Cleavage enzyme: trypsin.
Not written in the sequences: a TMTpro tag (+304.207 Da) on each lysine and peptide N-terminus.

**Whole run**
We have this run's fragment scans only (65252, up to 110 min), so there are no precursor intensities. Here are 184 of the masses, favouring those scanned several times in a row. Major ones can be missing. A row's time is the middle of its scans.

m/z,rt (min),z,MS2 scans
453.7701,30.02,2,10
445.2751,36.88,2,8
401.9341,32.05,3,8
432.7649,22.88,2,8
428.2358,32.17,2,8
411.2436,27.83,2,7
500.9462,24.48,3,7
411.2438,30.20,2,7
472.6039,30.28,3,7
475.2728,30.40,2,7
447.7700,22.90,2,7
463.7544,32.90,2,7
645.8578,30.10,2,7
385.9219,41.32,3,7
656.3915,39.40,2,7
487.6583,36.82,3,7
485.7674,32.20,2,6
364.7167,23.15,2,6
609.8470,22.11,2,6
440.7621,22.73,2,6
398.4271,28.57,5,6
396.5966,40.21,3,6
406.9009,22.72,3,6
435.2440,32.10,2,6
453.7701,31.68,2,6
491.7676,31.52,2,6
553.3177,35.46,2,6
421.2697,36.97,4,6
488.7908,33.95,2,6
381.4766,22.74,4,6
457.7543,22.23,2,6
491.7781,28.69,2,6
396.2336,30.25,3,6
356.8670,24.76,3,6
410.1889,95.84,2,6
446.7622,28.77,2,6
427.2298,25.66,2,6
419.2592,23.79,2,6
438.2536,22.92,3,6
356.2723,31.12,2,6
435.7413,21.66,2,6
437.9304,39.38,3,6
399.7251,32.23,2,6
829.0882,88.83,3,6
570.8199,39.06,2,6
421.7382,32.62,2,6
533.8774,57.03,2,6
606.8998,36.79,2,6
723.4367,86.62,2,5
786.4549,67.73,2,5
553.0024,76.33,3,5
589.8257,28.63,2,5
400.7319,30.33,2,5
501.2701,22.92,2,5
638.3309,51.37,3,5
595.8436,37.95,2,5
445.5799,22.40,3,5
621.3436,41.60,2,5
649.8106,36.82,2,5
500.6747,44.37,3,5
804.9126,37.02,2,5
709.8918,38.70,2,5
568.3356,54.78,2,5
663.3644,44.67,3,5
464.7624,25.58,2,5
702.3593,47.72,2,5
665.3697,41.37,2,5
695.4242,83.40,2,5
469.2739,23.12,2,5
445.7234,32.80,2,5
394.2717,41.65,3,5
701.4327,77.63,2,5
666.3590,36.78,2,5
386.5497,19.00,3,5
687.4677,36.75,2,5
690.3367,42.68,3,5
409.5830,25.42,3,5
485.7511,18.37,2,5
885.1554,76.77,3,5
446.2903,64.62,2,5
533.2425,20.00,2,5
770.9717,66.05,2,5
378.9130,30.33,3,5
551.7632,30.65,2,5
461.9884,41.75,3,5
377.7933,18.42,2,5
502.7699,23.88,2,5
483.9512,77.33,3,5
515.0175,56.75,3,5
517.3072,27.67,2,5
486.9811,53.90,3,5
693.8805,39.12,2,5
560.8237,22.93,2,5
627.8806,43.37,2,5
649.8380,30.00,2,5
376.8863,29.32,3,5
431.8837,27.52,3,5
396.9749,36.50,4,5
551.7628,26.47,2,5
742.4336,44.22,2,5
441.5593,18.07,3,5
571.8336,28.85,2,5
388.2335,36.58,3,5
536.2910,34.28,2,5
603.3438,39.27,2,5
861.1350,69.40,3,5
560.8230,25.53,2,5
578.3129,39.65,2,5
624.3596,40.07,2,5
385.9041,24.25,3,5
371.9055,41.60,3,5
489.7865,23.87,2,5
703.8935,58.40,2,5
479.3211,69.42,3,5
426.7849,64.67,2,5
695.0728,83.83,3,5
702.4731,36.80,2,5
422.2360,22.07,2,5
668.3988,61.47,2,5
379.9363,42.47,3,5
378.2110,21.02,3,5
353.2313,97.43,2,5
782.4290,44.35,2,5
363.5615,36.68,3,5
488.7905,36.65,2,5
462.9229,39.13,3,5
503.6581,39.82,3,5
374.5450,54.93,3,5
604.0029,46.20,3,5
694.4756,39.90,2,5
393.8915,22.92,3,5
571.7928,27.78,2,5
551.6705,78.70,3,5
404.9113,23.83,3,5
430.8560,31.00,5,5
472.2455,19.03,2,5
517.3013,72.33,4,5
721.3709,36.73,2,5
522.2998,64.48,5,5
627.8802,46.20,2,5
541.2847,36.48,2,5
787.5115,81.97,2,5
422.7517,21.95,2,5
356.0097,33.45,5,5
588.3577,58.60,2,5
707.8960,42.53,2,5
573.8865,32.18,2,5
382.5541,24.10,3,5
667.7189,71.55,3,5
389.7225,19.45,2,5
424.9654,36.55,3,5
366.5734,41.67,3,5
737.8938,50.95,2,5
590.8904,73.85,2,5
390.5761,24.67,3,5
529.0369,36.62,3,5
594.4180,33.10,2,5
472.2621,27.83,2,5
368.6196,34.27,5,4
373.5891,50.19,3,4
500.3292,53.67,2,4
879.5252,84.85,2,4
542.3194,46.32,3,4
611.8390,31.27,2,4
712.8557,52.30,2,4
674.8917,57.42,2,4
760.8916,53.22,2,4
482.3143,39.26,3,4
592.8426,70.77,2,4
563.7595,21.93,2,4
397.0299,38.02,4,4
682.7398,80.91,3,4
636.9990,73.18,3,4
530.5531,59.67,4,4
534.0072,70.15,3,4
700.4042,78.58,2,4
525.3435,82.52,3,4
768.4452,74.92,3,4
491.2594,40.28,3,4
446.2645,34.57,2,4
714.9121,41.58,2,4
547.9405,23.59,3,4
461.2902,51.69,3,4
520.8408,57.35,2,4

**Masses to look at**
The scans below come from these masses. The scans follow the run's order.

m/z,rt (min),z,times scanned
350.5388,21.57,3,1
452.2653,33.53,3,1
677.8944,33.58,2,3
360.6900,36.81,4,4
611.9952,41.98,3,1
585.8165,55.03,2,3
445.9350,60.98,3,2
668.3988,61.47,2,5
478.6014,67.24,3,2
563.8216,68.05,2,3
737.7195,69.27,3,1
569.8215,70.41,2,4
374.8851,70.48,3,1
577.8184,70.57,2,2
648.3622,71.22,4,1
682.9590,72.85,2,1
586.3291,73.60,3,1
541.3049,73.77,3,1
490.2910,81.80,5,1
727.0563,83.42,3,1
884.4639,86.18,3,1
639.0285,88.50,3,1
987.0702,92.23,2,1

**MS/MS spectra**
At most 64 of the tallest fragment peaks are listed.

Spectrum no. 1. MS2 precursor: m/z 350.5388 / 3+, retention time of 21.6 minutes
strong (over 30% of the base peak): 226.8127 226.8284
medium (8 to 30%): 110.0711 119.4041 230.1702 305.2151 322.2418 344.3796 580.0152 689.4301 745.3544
Ranked matches: no reliable match

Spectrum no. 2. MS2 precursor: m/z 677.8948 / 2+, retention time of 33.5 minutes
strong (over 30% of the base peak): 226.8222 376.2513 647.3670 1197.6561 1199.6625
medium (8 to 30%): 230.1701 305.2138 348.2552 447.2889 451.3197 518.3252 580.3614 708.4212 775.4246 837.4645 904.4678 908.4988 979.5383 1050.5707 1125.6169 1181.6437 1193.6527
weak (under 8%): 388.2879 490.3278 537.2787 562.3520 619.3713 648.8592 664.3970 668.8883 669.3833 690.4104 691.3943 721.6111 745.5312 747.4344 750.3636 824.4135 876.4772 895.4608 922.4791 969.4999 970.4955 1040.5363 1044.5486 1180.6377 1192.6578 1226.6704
Ranked matches:
#1 AAAEQEK (0.99)
Peaks accounted for: 305.2138 [whole tag]; 348.2552 [a1+]; 376.2513 [b1+]; 447.2889 [b2+]; 451.3197 [y1+]; 490.3278 [a3+]; 518.3252 [b3+]; 562.3520 [y2-H2O+]; 580.3614 [y2+]; 619.3713 [a4+]; 647.3670 [b4+]; 668.8883 [p-H2O++]; 669.3833 [p-NH3++]; 690.4104 [y3-H2O+]; 691.3943 [y3-NH3+]; 708.4212 [y3+]; 747.4344 [a5+]; 775.4246 [b5+]; 837.4645 [y4+]; 876.4772 [a6+]; 904.4678 [b6+]; 908.4988 [y5+]; 979.5383 [y6+]

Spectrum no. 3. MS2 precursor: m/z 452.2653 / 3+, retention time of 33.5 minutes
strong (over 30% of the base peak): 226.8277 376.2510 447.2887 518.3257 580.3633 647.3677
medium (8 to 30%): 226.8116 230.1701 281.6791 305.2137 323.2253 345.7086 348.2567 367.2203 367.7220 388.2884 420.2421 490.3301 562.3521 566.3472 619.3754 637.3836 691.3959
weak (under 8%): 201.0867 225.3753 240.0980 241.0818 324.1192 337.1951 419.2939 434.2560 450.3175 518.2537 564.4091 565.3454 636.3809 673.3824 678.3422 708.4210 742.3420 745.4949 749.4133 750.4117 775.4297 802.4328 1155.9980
Same neutral mass as scan 2, in a different charge state and at about the same time. Shared peaks include that scan's b1+, b2+, b3+, b4+, b5+, y2+ and y3+.
Ranked matches:
#1 AAAEQEK (0.95)
Peaks accounted for: 201.0867 [int. AE]; 281.6791 [y2-H2O++]; 305.2137 [whole tag]; 345.7086 [y3-H2O++]; 348.2567 [a1+]; 376.2510 [b1+]; 419.2939 [a2+]; 447.2887 [b2+]; 490.3301 [a3+]; 518.3257 [b3+]; 562.3521 [y2-H2O+]; 580.3633 [y2+]; 619.3754 [a4+]; 647.3677 [b4+]; 691.3959 [y3-NH3+]; 708.4210 [y3+]; 775.4297 [b5+]

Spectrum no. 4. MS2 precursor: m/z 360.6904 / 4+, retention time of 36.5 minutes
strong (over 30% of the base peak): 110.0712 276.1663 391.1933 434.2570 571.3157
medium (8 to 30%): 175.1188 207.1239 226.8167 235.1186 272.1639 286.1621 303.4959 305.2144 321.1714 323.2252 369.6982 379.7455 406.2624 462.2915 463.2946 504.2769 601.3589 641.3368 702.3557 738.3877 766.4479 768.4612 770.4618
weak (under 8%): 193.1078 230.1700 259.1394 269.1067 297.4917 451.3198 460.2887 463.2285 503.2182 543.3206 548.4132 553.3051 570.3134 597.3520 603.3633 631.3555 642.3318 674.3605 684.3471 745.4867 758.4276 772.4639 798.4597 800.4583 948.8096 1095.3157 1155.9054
Ranked matches:
#1 EHMPHIDTR (0.99)
Peaks accounted for: 110.0712 [imm(H)]; 175.1188 [y1+]; 207.1239 [int. PH-CO]; 235.1186 [int. PH]; 259.1394 [y2-NH3+]; 269.1067 [int. HM]; 276.1663 [y2+]; 286.1621 [b2++]; 305.2144 [whole tag]; 321.1714 [y5++]; 369.6982 [y6++]; 391.1933 [y3+]; 406.2624 [a1+]; 434.2570 [b1+]; 463.2285 [int. PHID]; 503.2182 [int. HMPH]; 504.2769 [y4+]; 543.3206 [a2+]; 553.3051 [b2-H2O+]; 571.3157 [b2+]; 641.3368 [y5+]; 674.3605 [a3+]; 684.3471 [b3-H2O+]; 702.3557 [b3+]; 738.3877 [y6+]

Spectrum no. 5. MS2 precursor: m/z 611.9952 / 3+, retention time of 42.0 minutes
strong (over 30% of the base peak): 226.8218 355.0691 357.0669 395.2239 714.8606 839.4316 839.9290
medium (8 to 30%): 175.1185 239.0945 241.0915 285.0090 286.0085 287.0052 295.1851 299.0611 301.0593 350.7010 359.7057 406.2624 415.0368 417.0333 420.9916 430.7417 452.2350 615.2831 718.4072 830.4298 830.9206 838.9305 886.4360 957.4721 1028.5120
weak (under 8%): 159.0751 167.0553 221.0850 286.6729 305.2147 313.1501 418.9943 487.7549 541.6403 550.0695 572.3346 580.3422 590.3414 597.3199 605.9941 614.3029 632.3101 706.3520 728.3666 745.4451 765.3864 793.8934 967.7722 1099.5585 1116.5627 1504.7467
Ranked matches:
#1 TPSQAAASAIGERDR (0.99)
Peaks accounted for: 175.1185 [y1+]; 305.2147 [whole tag]; 313.1501 [int. PSQ]; 406.2624 [b1+]; 452.2350 [y8++]; 487.7549 [y9++]; 572.3346 [b3-H2O+]; 590.3414 [b3+]; 605.9941 [p-H2O+++]; 614.3029 [y5-H2O+]; 615.2831 [y5-NH3+]; 632.3101 [y5+]; 706.3520 [y14-NH3++]; 714.8606 [y14++]; 718.4072 [b4+]; 728.3666 [y6-NH3+]; 830.4298 [b14++]; 886.4360 [y8-NH3+]; 957.4721 [y9-NH3+]; 1028.5120 [y10-NH3+]; 1099.5585 [y11-NH3+]; 1116.5627 [y11+]

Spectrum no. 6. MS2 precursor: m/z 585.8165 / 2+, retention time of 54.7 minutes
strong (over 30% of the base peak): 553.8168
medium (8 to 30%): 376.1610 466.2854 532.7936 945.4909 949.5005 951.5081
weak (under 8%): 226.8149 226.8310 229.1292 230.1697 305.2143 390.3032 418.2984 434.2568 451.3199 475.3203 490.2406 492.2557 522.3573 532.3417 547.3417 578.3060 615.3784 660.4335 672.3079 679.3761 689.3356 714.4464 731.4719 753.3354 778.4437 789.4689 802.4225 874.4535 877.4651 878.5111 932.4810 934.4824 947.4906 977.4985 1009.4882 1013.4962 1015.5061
Ranked matches:
#1 LGGM(ox)VW(diox)R (0.40)
Peaks accounted for: 305.2143 [whole tag]; 376.1610 [y2-NH3+]; 390.3032 [a1+]; 418.2984 [b1+]; 475.3203 [b2+]; 492.2557 [y3+]; 532.3417 [b3+]; 553.8168 [p-CH4SO++]; 615.3784 [b4-CH4SO+]; 679.3761 [b4+]; 689.3356 [y6-CH4SO+]; 714.4464 [b5-CH4SO+]; 753.3354 [y6+]; 778.4437 [b5+]

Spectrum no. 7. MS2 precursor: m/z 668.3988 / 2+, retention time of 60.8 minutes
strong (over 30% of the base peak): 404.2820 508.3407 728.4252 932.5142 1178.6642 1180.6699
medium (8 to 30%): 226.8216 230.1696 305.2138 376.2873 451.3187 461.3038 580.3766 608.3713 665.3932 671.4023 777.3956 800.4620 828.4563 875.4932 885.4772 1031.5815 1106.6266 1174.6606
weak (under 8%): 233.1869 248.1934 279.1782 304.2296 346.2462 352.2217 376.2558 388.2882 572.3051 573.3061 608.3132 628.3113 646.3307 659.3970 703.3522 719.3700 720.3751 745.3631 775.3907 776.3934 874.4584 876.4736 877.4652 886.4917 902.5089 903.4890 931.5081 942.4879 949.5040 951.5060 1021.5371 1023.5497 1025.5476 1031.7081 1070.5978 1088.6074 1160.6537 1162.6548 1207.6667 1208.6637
Ranked matches:
#1 VGFGYGK (0.99)
Peaks accounted for: 305.2138 [whole tag]; 376.2873 [a1+]; 404.2820 [b1+]; 451.3187 [y1+]; 461.3038 [b2+]; 508.3407 [y2+]; 580.3766 [a3+]; 608.3713 [b3+]; 659.3970 [p-H2O++]; 665.3932 [b4+]; 671.4023 [y3+]; 728.4252 [y4+]; 800.4620 [a5+]; 828.4563 [b5+]; 875.4932 [y5+]; 885.4772 [b6+]; 932.5142 [y6+]

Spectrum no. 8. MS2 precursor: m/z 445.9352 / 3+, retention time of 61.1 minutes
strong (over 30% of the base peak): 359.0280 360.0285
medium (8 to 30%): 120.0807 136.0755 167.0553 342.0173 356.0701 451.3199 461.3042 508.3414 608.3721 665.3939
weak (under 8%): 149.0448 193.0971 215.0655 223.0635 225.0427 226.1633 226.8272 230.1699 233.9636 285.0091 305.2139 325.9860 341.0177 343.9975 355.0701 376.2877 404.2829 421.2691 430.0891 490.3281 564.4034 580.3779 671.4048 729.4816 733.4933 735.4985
Same neutral mass as scan 7, in a different charge state and at about the same time. The peaks in common include that scan's b1+, b2+, b3+, b4+, y1+, y2+ and y3+.
Ranked matches:
#1 VGFGYGK (0.99)
Peaks accounted for: 120.0807 [imm(F)]; 136.0755 [imm(Y)]; 226.1633 [y1++]; 305.2139 [whole tag]; 376.2877 [a1+]; 404.2829 [b1+]; 451.3199 [y1+]; 461.3042 [b2+]; 490.3281 [y2-H2O+]; 508.3414 [y2+]; 580.3779 [a3+]; 608.3721 [b3+]; 665.3939 [b4+]; 671.4048 [y3+]

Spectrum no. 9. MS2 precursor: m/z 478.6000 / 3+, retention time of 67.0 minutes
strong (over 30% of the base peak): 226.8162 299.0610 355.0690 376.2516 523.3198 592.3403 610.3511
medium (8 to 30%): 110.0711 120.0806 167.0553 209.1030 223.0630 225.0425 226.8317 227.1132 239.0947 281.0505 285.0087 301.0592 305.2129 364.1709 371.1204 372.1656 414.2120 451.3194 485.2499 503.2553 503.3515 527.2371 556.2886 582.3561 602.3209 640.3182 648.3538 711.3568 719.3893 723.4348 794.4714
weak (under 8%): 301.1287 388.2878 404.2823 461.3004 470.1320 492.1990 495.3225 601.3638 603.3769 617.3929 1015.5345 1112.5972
Ranked matches:
#1 AFSLAIYHAH (0.99)
Peaks accounted for: 110.0711 [imm(H)]; 120.0806 [imm(F)]; 209.1030 [y2-H2O+]; 227.1132 [y2+]; 305.2129 [whole tag]; 364.1709 [y3+]; 372.1656 [int. YHA]; 376.2516 [b1+]; 414.2120 [int. IYH]; 485.2499 [int. AIYH]; 495.3225 [a2+]; 523.3198 [b2+]; 527.2371 [y4+]; 582.3561 [a3+]; 592.3403 [b3-H2O+]; 610.3511 [b3+]; 640.3182 [y5+]; 711.3568 [y6+]; 723.4348 [b4+]; 794.4714 [b5+]

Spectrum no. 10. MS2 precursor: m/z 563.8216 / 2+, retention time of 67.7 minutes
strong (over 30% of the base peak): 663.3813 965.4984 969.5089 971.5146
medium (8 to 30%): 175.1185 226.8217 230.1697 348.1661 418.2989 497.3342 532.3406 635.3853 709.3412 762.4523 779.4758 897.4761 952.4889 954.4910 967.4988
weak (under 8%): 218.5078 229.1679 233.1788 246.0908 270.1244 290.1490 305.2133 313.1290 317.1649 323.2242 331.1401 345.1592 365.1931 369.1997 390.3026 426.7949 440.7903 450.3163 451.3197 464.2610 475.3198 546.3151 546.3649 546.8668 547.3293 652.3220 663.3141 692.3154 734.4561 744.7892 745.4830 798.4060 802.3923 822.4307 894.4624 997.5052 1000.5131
Ranked matches:
#1 LGGMVW(kyn)R (0.90)
Peaks accounted for: 175.1185 [y1+]; 246.0908 [int. GGM]; 305.2133 [whole tag]; 345.1592 [int. GGMV]; 348.1661 [y2-NH3+]; 365.1931 [y2+]; 390.3026 [a1+]; 418.2989 [b1+]; 464.2610 [y3+]; 475.3198 [b2+]; 532.3406 [b3+]; 635.3853 [a4+]; 652.3220 [y5+]; 663.3813 [b4+]; 692.3154 [y6-NH3+]; 709.3412 [y6+]; 734.4561 [a5+]; 762.4523 [b5+]

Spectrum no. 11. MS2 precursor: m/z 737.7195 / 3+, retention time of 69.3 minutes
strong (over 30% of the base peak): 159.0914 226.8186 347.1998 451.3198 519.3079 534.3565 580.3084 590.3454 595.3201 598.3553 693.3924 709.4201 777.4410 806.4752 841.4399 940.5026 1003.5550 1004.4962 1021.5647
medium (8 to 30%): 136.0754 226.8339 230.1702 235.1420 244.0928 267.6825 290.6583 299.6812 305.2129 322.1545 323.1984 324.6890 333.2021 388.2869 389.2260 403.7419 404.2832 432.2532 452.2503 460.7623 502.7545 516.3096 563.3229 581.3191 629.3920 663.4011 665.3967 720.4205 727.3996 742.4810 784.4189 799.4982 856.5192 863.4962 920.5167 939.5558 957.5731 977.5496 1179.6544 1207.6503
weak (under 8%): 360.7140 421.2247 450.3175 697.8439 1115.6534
Ranked matches:
#1 M(ox)QLIGGTWYGGEM(ox)K (0.99)
Peaks accounted for: 136.0754 [imm(Y)]; 159.0914 [imm(W)]; 244.0928 [int. GGE]; 267.6825 [y2-CH4SO++]; 299.6812 [y2++]; 305.2129 [whole tag]; 389.2260 [y5-CH4SO++]; 421.2247 [y5++]; 451.3198 [y1+]; 452.2503 [b1+]; 502.7545 [y6++]; 516.3096 [b2-CH4SO+]; 534.3565 [y2-CH4SO+]; 580.3084 [b2+]; 598.3553 [y2+]; 629.3920 [b3-CH4SO+]; 663.4011 [y3-CH4SO+]; 665.3967 [a3+]; 693.3924 [b3+]; 720.4205 [y4-CH4SO+]; 727.3996 [y3+]; 742.4810 [b4-CH4SO+]; 777.4410 [y5-CH4SO+]; 784.4189 [y4+]; 799.4982 [b5-CH4SO+]; 806.4752 [b4+]; 841.4399 [y5+]; 856.5192 [b6-CH4SO+]; 863.4962 [b5+]; 920.5167 [b6+]; 940.5026 [y6-CH4SO+]; 957.5731 [b7-CH4SO+]; 1003.5550 [b7-H2O+]; 1004.4962 [y6+]; 1021.5647 [b7+]; 1179.6544 [a8+]; 1207.6503 [b8+]

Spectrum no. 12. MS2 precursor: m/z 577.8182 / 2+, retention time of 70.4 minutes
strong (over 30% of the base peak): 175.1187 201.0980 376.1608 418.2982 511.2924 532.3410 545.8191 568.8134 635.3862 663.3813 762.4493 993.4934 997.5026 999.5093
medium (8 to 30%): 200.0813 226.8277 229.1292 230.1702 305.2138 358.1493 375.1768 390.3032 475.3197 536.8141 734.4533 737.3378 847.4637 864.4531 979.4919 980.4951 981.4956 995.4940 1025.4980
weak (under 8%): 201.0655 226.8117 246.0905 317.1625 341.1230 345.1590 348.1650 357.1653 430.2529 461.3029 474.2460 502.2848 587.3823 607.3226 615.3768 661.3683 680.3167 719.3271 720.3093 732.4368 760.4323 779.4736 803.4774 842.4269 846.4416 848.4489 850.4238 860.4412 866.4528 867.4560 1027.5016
Against scan 10, this peptide measures about 27.99 Da heavier. Shared peaks include that scan's b1+, b2+, b3+, b4+, b5+ and y1+. Moved by the same mass: that scan's y5+ to 680.3167, y6+ to 737.3378.
Ranked matches:
#1 LGGMVW(diox)R (0.90)
Peaks accounted for: 175.1187 [y1+]; 246.0905 [int. GGM]; 305.2138 [whole tag]; 345.1590 [int. GGMV]; 375.1768 [y2-H2O+]; 376.1608 [y2-NH3+]; 390.3032 [a1+]; 418.2982 [b1+]; 474.2460 [y3-H2O+]; 475.3197 [b2+]; 532.3410 [b3+]; 568.8134 [p-H2O++]; 635.3862 [a4+]; 663.3813 [b4+]; 680.3167 [y5+]; 720.3093 [y6-NH3+]; 734.4533 [a5+]; 737.3378 [y6+]; 762.4493 [b5+]

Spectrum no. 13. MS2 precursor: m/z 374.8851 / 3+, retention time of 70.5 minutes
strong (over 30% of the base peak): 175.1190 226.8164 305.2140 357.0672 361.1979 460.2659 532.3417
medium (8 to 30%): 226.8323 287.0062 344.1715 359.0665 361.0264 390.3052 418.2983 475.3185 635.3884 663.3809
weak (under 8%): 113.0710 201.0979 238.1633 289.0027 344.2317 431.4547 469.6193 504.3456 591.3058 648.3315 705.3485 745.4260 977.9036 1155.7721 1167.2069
Against scan 10, this peptide measures about 4.00 Da lighter. Recurring here: scan 10's b1+, b2+, b3+, b4+ and y1+. Shifted by that mass: scan 10's y2+ to 361.1979, y3+ to 460.2659, y5+ to 648.3315, y6+ to 705.3485.
Ranked matches:
#1 LGGMVWR (0.99)
Peaks accounted for: 175.1190 [y1+]; 305.2140 [whole tag]; 344.1715 [y2-NH3+]; 361.1979 [y2+]; 390.3052 [a1+]; 418.2983 [b1+]; 460.2659 [y3+]; 475.3185 [b2+]; 504.3456 [a3+]; 532.3417 [b3+]; 591.3058 [y4+]; 635.3884 [a4+]; 648.3315 [y5+]; 663.3809 [b4+]; 705.3485 [y6+]

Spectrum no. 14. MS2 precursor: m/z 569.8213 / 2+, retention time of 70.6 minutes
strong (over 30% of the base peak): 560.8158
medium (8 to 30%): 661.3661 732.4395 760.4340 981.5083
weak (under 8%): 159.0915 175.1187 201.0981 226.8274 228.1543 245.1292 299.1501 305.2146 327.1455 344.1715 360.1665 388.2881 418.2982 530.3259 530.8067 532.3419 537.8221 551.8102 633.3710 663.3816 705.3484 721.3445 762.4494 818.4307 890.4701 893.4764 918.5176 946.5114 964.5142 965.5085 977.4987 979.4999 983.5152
Compared with scan 13, this peptide measures about 15.99 Da heavier. Recurring here: that scan's b1+, b3+ and y1+. Shifted by that mass: scan 13's y6+ to 721.3445.
Ranked matches:
#1 LGGM(ox)VWR (0.60)
#2 LGGMVW(ox)R (0.35)
Positional isomers that this scan does not fully resolve.
Peaks accounted for under the best match: 159.0915 [imm(W)]; 175.1187 [y1+]; 305.2146 [whole tag]; 344.1715 [y2-NH3+]; 418.2982 [b1+]; 532.3419 [b3+]; 537.8221 [p-CH4SO++]; 560.8158 [p-H2O++]; 661.3661 [b4-H2O+]; 721.3445 [y6+]; 760.4340 [b5-H2O+]; 946.5114 [b6-H2O+]

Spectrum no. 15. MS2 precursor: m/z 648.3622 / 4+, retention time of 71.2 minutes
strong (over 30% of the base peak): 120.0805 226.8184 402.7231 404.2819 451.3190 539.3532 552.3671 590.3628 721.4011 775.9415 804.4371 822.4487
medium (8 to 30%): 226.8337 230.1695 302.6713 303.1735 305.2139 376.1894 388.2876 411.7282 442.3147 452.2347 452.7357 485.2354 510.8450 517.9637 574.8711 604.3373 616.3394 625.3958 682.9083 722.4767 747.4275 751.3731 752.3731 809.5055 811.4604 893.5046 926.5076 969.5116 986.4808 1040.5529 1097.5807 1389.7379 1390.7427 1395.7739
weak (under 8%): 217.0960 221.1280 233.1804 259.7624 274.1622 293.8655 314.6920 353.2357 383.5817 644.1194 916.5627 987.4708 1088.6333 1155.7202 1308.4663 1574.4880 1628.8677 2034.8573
Ranked matches:
#1 VWMTFAGEDTAGHKK (0.99)
Peaks accounted for: 120.0805 [imm(F)]; 305.2139 [whole tag]; 383.5817 [y5+++]; 404.2819 [b1+]; 442.3147 [y2++]; 451.3190 [y1+]; 510.8450 [y3++]; 539.3532 [y4++]; 574.8711 [y5++]; 590.3628 [b2+]; 625.3958 [y6++]; 682.9083 [y7++]; 721.4011 [b3+]; 747.4275 [y8++]; 775.9415 [y9++]; 804.4371 [b4-H2O+]; 811.4604 [y10++]; 822.4487 [b4+]; 926.5076 [y12-H2O++]; 969.5116 [b5+]; 1040.5529 [b6+]; 1097.5807 [b7+]
Likely also present: QNGM(ox)FSFSGLTK (3+), giving 552.3671 [y2+]; 604.3373 [b3+]; 722.4767 [y4+]; 751.3731 [b4+]; 809.5055 [y5+]

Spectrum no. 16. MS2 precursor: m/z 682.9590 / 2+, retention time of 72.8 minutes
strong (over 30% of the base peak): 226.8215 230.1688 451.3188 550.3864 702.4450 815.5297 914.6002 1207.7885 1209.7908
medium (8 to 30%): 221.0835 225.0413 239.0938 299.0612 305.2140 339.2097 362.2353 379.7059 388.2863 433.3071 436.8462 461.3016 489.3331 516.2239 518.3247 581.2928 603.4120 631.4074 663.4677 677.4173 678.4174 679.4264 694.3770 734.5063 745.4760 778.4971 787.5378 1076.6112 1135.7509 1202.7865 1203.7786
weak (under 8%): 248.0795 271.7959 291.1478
Ranked matches:
#1 GVGLALVK (0.70)
#2 GVGLAIVK (0.30)
These differ only by I and L, which have the same mass.
Peaks accounted for under the best match: 305.2140 [whole tag]; 362.2353 [b1+]; 433.3071 [a2+]; 451.3188 [y1+]; 461.3016 [b2+]; 518.3247 [b3+]; 550.3864 [y2+]; 603.4120 [a4+]; 631.4074 [b4+]; 663.4677 [y3+]; 702.4450 [b5+]; 734.5063 [y4+]; 787.5378 [a6+]; 815.5297 [b6+]; 914.6002 [b7+]

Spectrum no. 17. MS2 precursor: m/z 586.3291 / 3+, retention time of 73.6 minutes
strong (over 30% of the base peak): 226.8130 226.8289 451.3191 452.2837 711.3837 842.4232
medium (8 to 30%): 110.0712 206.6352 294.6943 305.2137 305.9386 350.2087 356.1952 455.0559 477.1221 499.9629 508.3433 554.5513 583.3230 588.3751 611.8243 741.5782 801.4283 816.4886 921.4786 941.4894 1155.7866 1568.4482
Ranked matches:
#1 FMQMVVEHK (0.99)
Peaks accounted for: 110.0712 [imm(H)]; 294.6943 [y2++]; 305.2137 [whole tag]; 350.2087 [y3-H2O++]; 451.3191 [y1+]; 452.2837 [b1+]; 583.3230 [b2+]; 588.3751 [y2+]; 711.3837 [b3+]; 816.4886 [y4+]; 842.4232 [b4+]; 941.4894 [b5+]

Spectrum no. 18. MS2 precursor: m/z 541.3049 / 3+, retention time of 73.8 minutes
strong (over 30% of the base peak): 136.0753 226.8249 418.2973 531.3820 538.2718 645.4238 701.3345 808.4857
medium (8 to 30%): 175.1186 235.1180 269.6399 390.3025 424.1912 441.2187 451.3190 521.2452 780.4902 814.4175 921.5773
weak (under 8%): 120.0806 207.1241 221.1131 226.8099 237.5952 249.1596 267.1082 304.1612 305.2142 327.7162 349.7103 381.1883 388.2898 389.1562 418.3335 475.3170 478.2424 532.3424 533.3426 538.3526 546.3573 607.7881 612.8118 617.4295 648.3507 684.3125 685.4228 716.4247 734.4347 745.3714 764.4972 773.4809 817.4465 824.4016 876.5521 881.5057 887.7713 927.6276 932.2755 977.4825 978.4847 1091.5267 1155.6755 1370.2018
Ranked matches:
#1 LINYLYPHER (0.99)
Peaks accounted for: 136.0753 [imm(Y)]; 175.1186 [y1+]; 207.1241 [int. PH-CO]; 221.1131 [y3++]; 235.1180 [int. PH]; 267.1082 [int. HE]; 269.6399 [y4++]; 304.1612 [y2+]; 305.2142 [whole tag]; 390.3025 [a1+]; 418.2973 [b1+]; 424.1912 [y3-NH3+]; 441.2187 [y3+]; 521.2452 [y4-NH3+]; 531.3820 [b2+]; 538.2718 [y4+]; 617.4295 [a3+]; 645.4238 [b3+]; 684.3125 [y5-NH3+]; 701.3345 [y5+]; 780.4902 [a4+]; 808.4857 [b4+]; 814.4175 [y6+]; 921.5773 [b5+]; 977.4825 [y7+]; 1091.5267 [y8+]

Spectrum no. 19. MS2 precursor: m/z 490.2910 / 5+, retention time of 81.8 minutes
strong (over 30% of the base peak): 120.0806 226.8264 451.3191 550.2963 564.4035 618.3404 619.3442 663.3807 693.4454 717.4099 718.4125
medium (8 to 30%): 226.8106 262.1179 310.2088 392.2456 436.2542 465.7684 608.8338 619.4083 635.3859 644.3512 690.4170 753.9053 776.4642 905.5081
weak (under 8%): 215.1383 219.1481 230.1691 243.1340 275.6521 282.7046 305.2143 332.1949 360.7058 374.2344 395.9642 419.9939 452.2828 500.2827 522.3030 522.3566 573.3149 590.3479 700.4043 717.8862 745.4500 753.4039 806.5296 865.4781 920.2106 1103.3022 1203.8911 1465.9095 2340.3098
Ranked matches:
#1 SGRDPISQAAFALPLPAK (0.99)
Peaks accounted for: 120.0806 [imm(F)]; 305.2143 [whole tag]; 310.2088 [y3++]; 332.1949 [int. FAL]; 392.2456 [b1+]; 451.3191 [y1+]; 465.7684 [b6++]; 500.2827 [b7-H2O++]; 522.3566 [y2+]; 573.3149 [b8++]; 608.8338 [b9++]; 619.4083 [y3+]; 644.3512 [b10++]; 717.8862 [b11++]; 753.4039 [b12++]; 753.9053 [b12++ isotope]
Likely also present: MNLLEIK (3+), giving 550.2963 [b2+]; 564.4035 [y2+]; 663.3807 [b3+]; 693.4454 [y3+]; 776.4642 [b4+]; 806.5296 [y4+]; 905.5081 [b5+]

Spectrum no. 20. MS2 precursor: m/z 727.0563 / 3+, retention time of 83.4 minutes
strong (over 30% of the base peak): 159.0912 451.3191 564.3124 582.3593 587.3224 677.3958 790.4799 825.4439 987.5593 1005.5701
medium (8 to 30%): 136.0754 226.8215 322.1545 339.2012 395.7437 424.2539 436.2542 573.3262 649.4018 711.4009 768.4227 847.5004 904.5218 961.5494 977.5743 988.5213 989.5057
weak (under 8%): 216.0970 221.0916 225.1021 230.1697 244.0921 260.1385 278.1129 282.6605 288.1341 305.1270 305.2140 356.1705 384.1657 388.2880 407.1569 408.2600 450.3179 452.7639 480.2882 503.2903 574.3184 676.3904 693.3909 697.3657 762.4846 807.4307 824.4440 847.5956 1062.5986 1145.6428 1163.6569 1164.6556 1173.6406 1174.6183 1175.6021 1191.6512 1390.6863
Ranked matches:
#1 MQLIGGTWYGGEMK (0.99)
Peaks accounted for: 136.0754 [imm(Y)]; 159.0912 [imm(W)]; 216.0970 [int. GGT]; 221.0916 [int. YG]; 244.0921 [int. GGE]; 260.1385 [int. TW-CO]; 278.1129 [int. YGG]; 288.1341 [int. TW]; 305.2140 [whole tag]; 407.1569 [int. YGGE]; 408.2600 [a1+]; 436.2542 [b1+]; 451.3191 [y1+]; 564.3124 [b2+]; 582.3593 [y2+]; 649.4018 [a3+]; 677.3958 [b3+]; 693.3909 [y3-H2O+]; 711.4009 [y3+]; 762.4846 [a4+]; 768.4227 [y4+]; 790.4799 [b4+]; 807.4307 [y5-H2O+]; 825.4439 [y5+]; 847.5004 [b5+]; 904.5218 [b6+]; 977.5743 [a7+]; 987.5593 [b7-H2O+]; 1005.5701 [b7+]; 1163.6569 [a8+]; 1164.6556 [a8+ isotope]; 1173.6406 [b8-H2O+]; 1174.6183 [b8-NH3+]; 1191.6512 [b8+]

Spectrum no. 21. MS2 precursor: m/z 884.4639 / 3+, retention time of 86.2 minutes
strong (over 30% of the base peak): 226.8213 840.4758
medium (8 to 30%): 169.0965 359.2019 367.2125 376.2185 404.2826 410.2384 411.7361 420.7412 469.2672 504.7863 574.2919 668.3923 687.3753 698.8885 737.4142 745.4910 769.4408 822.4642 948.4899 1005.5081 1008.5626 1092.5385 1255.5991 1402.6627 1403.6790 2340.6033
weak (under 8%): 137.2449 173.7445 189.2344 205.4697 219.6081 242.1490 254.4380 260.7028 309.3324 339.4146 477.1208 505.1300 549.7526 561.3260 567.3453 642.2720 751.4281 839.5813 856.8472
Ranked matches:
#1 VYTTAPALQFYSGNFLGGTPSR (0.99)
Peaks accounted for: 169.0965 [int. AP]; 242.1490 [int. LQ]; 359.2019 [y3+]; 404.2826 [b1+]; 410.2384 [int. PALQ]; 567.3453 [b2+]; 574.2919 [y6+]; 668.3923 [b3+]; 687.3753 [y7+]; 751.4281 [b4-H2O+]; 769.4408 [b4+]; 822.4642 [b5-H2O+]; 840.4758 [b5+]; 948.4899 [y9+]; 1005.5081 [y10+]; 1008.5626 [b7+]; 1092.5385 [y11+]; 1255.5991 [y12+]; 1402.6627 [y13+]

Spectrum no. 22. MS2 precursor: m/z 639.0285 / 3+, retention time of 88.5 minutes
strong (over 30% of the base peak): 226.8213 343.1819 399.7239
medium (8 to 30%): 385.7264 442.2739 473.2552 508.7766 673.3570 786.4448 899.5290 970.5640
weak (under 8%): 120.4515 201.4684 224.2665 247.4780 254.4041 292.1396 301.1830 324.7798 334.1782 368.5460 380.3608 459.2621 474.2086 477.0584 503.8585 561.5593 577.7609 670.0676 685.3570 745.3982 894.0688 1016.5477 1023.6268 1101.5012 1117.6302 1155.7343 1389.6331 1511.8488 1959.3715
Ranked matches:
#1 HQDLFAILGQLAER (0.99)
Peaks accounted for: 334.1782 [b3-H2O++]; 343.1819 [b3++]; 399.7239 [b4++]; 442.2739 [b1+]; 473.2552 [b5++]; 508.7766 [b6++]; 673.3570 [y6+]; 685.3570 [b3+]; 786.4448 [y7+]; 899.5290 [y8+]; 970.5640 [y9+]; 1016.5477 [b6+]; 1117.6302 [y10+]

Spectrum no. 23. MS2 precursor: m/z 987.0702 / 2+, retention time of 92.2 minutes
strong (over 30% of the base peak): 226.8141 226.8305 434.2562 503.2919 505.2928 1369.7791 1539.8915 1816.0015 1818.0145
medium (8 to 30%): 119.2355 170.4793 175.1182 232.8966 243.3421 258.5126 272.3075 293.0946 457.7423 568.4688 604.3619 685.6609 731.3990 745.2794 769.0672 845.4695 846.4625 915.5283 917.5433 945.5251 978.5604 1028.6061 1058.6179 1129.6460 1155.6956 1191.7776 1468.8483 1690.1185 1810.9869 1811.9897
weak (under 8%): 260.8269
Ranked matches:
#1 EAVNQVIALLDSGALR (0.99)
Peaks accounted for: 175.1182 [y1+]; 434.2562 [b1+]; 503.2919 [y5+]; 505.2928 [b2+]; 604.3619 [b3+]; 731.3990 [y7+]; 846.4625 [b5+]; 915.5283 [y9+]; 945.5251 [b6+]; 978.5604 [p-NH3++]; 1028.6061 [y10+]; 1058.6179 [b7+]; 1129.6460 [b8+]; 1369.7791 [y13+]; 1468.8483 [y14+]; 1539.8915 [y15+]

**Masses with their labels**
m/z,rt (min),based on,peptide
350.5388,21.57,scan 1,unknown
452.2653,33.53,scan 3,AAAEQEK
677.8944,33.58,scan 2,AAAEQEK
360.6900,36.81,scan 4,EHMPHIDTR
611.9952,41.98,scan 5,TPSQAAASAIGERDR
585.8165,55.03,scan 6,LGGM(ox)VW(diox)R (only a guess)
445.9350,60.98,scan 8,VGFGYGK
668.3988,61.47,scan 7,VGFGYGK
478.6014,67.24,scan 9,AFSLAIYHAH
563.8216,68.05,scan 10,LGGMVW(kyn)R
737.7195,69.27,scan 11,M(ox)QLIGGTWYGGEM(ox)K
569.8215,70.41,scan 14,LGGM(ox)VWR (site uncertain)
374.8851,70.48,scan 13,LGGMVWR
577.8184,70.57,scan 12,LGGMVW(diox)R
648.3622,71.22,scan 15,VWMTFAGEDTAGHKK
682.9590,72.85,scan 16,GVGLALVK (I or L uncertain)
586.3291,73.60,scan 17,FMQMVVEHK
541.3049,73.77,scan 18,LINYLYPHER
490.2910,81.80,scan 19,SGRDPISQAAFALPLPAK
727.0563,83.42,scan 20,MQLIGGTWYGGEMK
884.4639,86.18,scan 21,VYTTAPALQFYSGNFLGGTPSR
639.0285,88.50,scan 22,HQDLFAILGQLAER
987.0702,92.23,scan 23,EAVNQVIALLDSGALR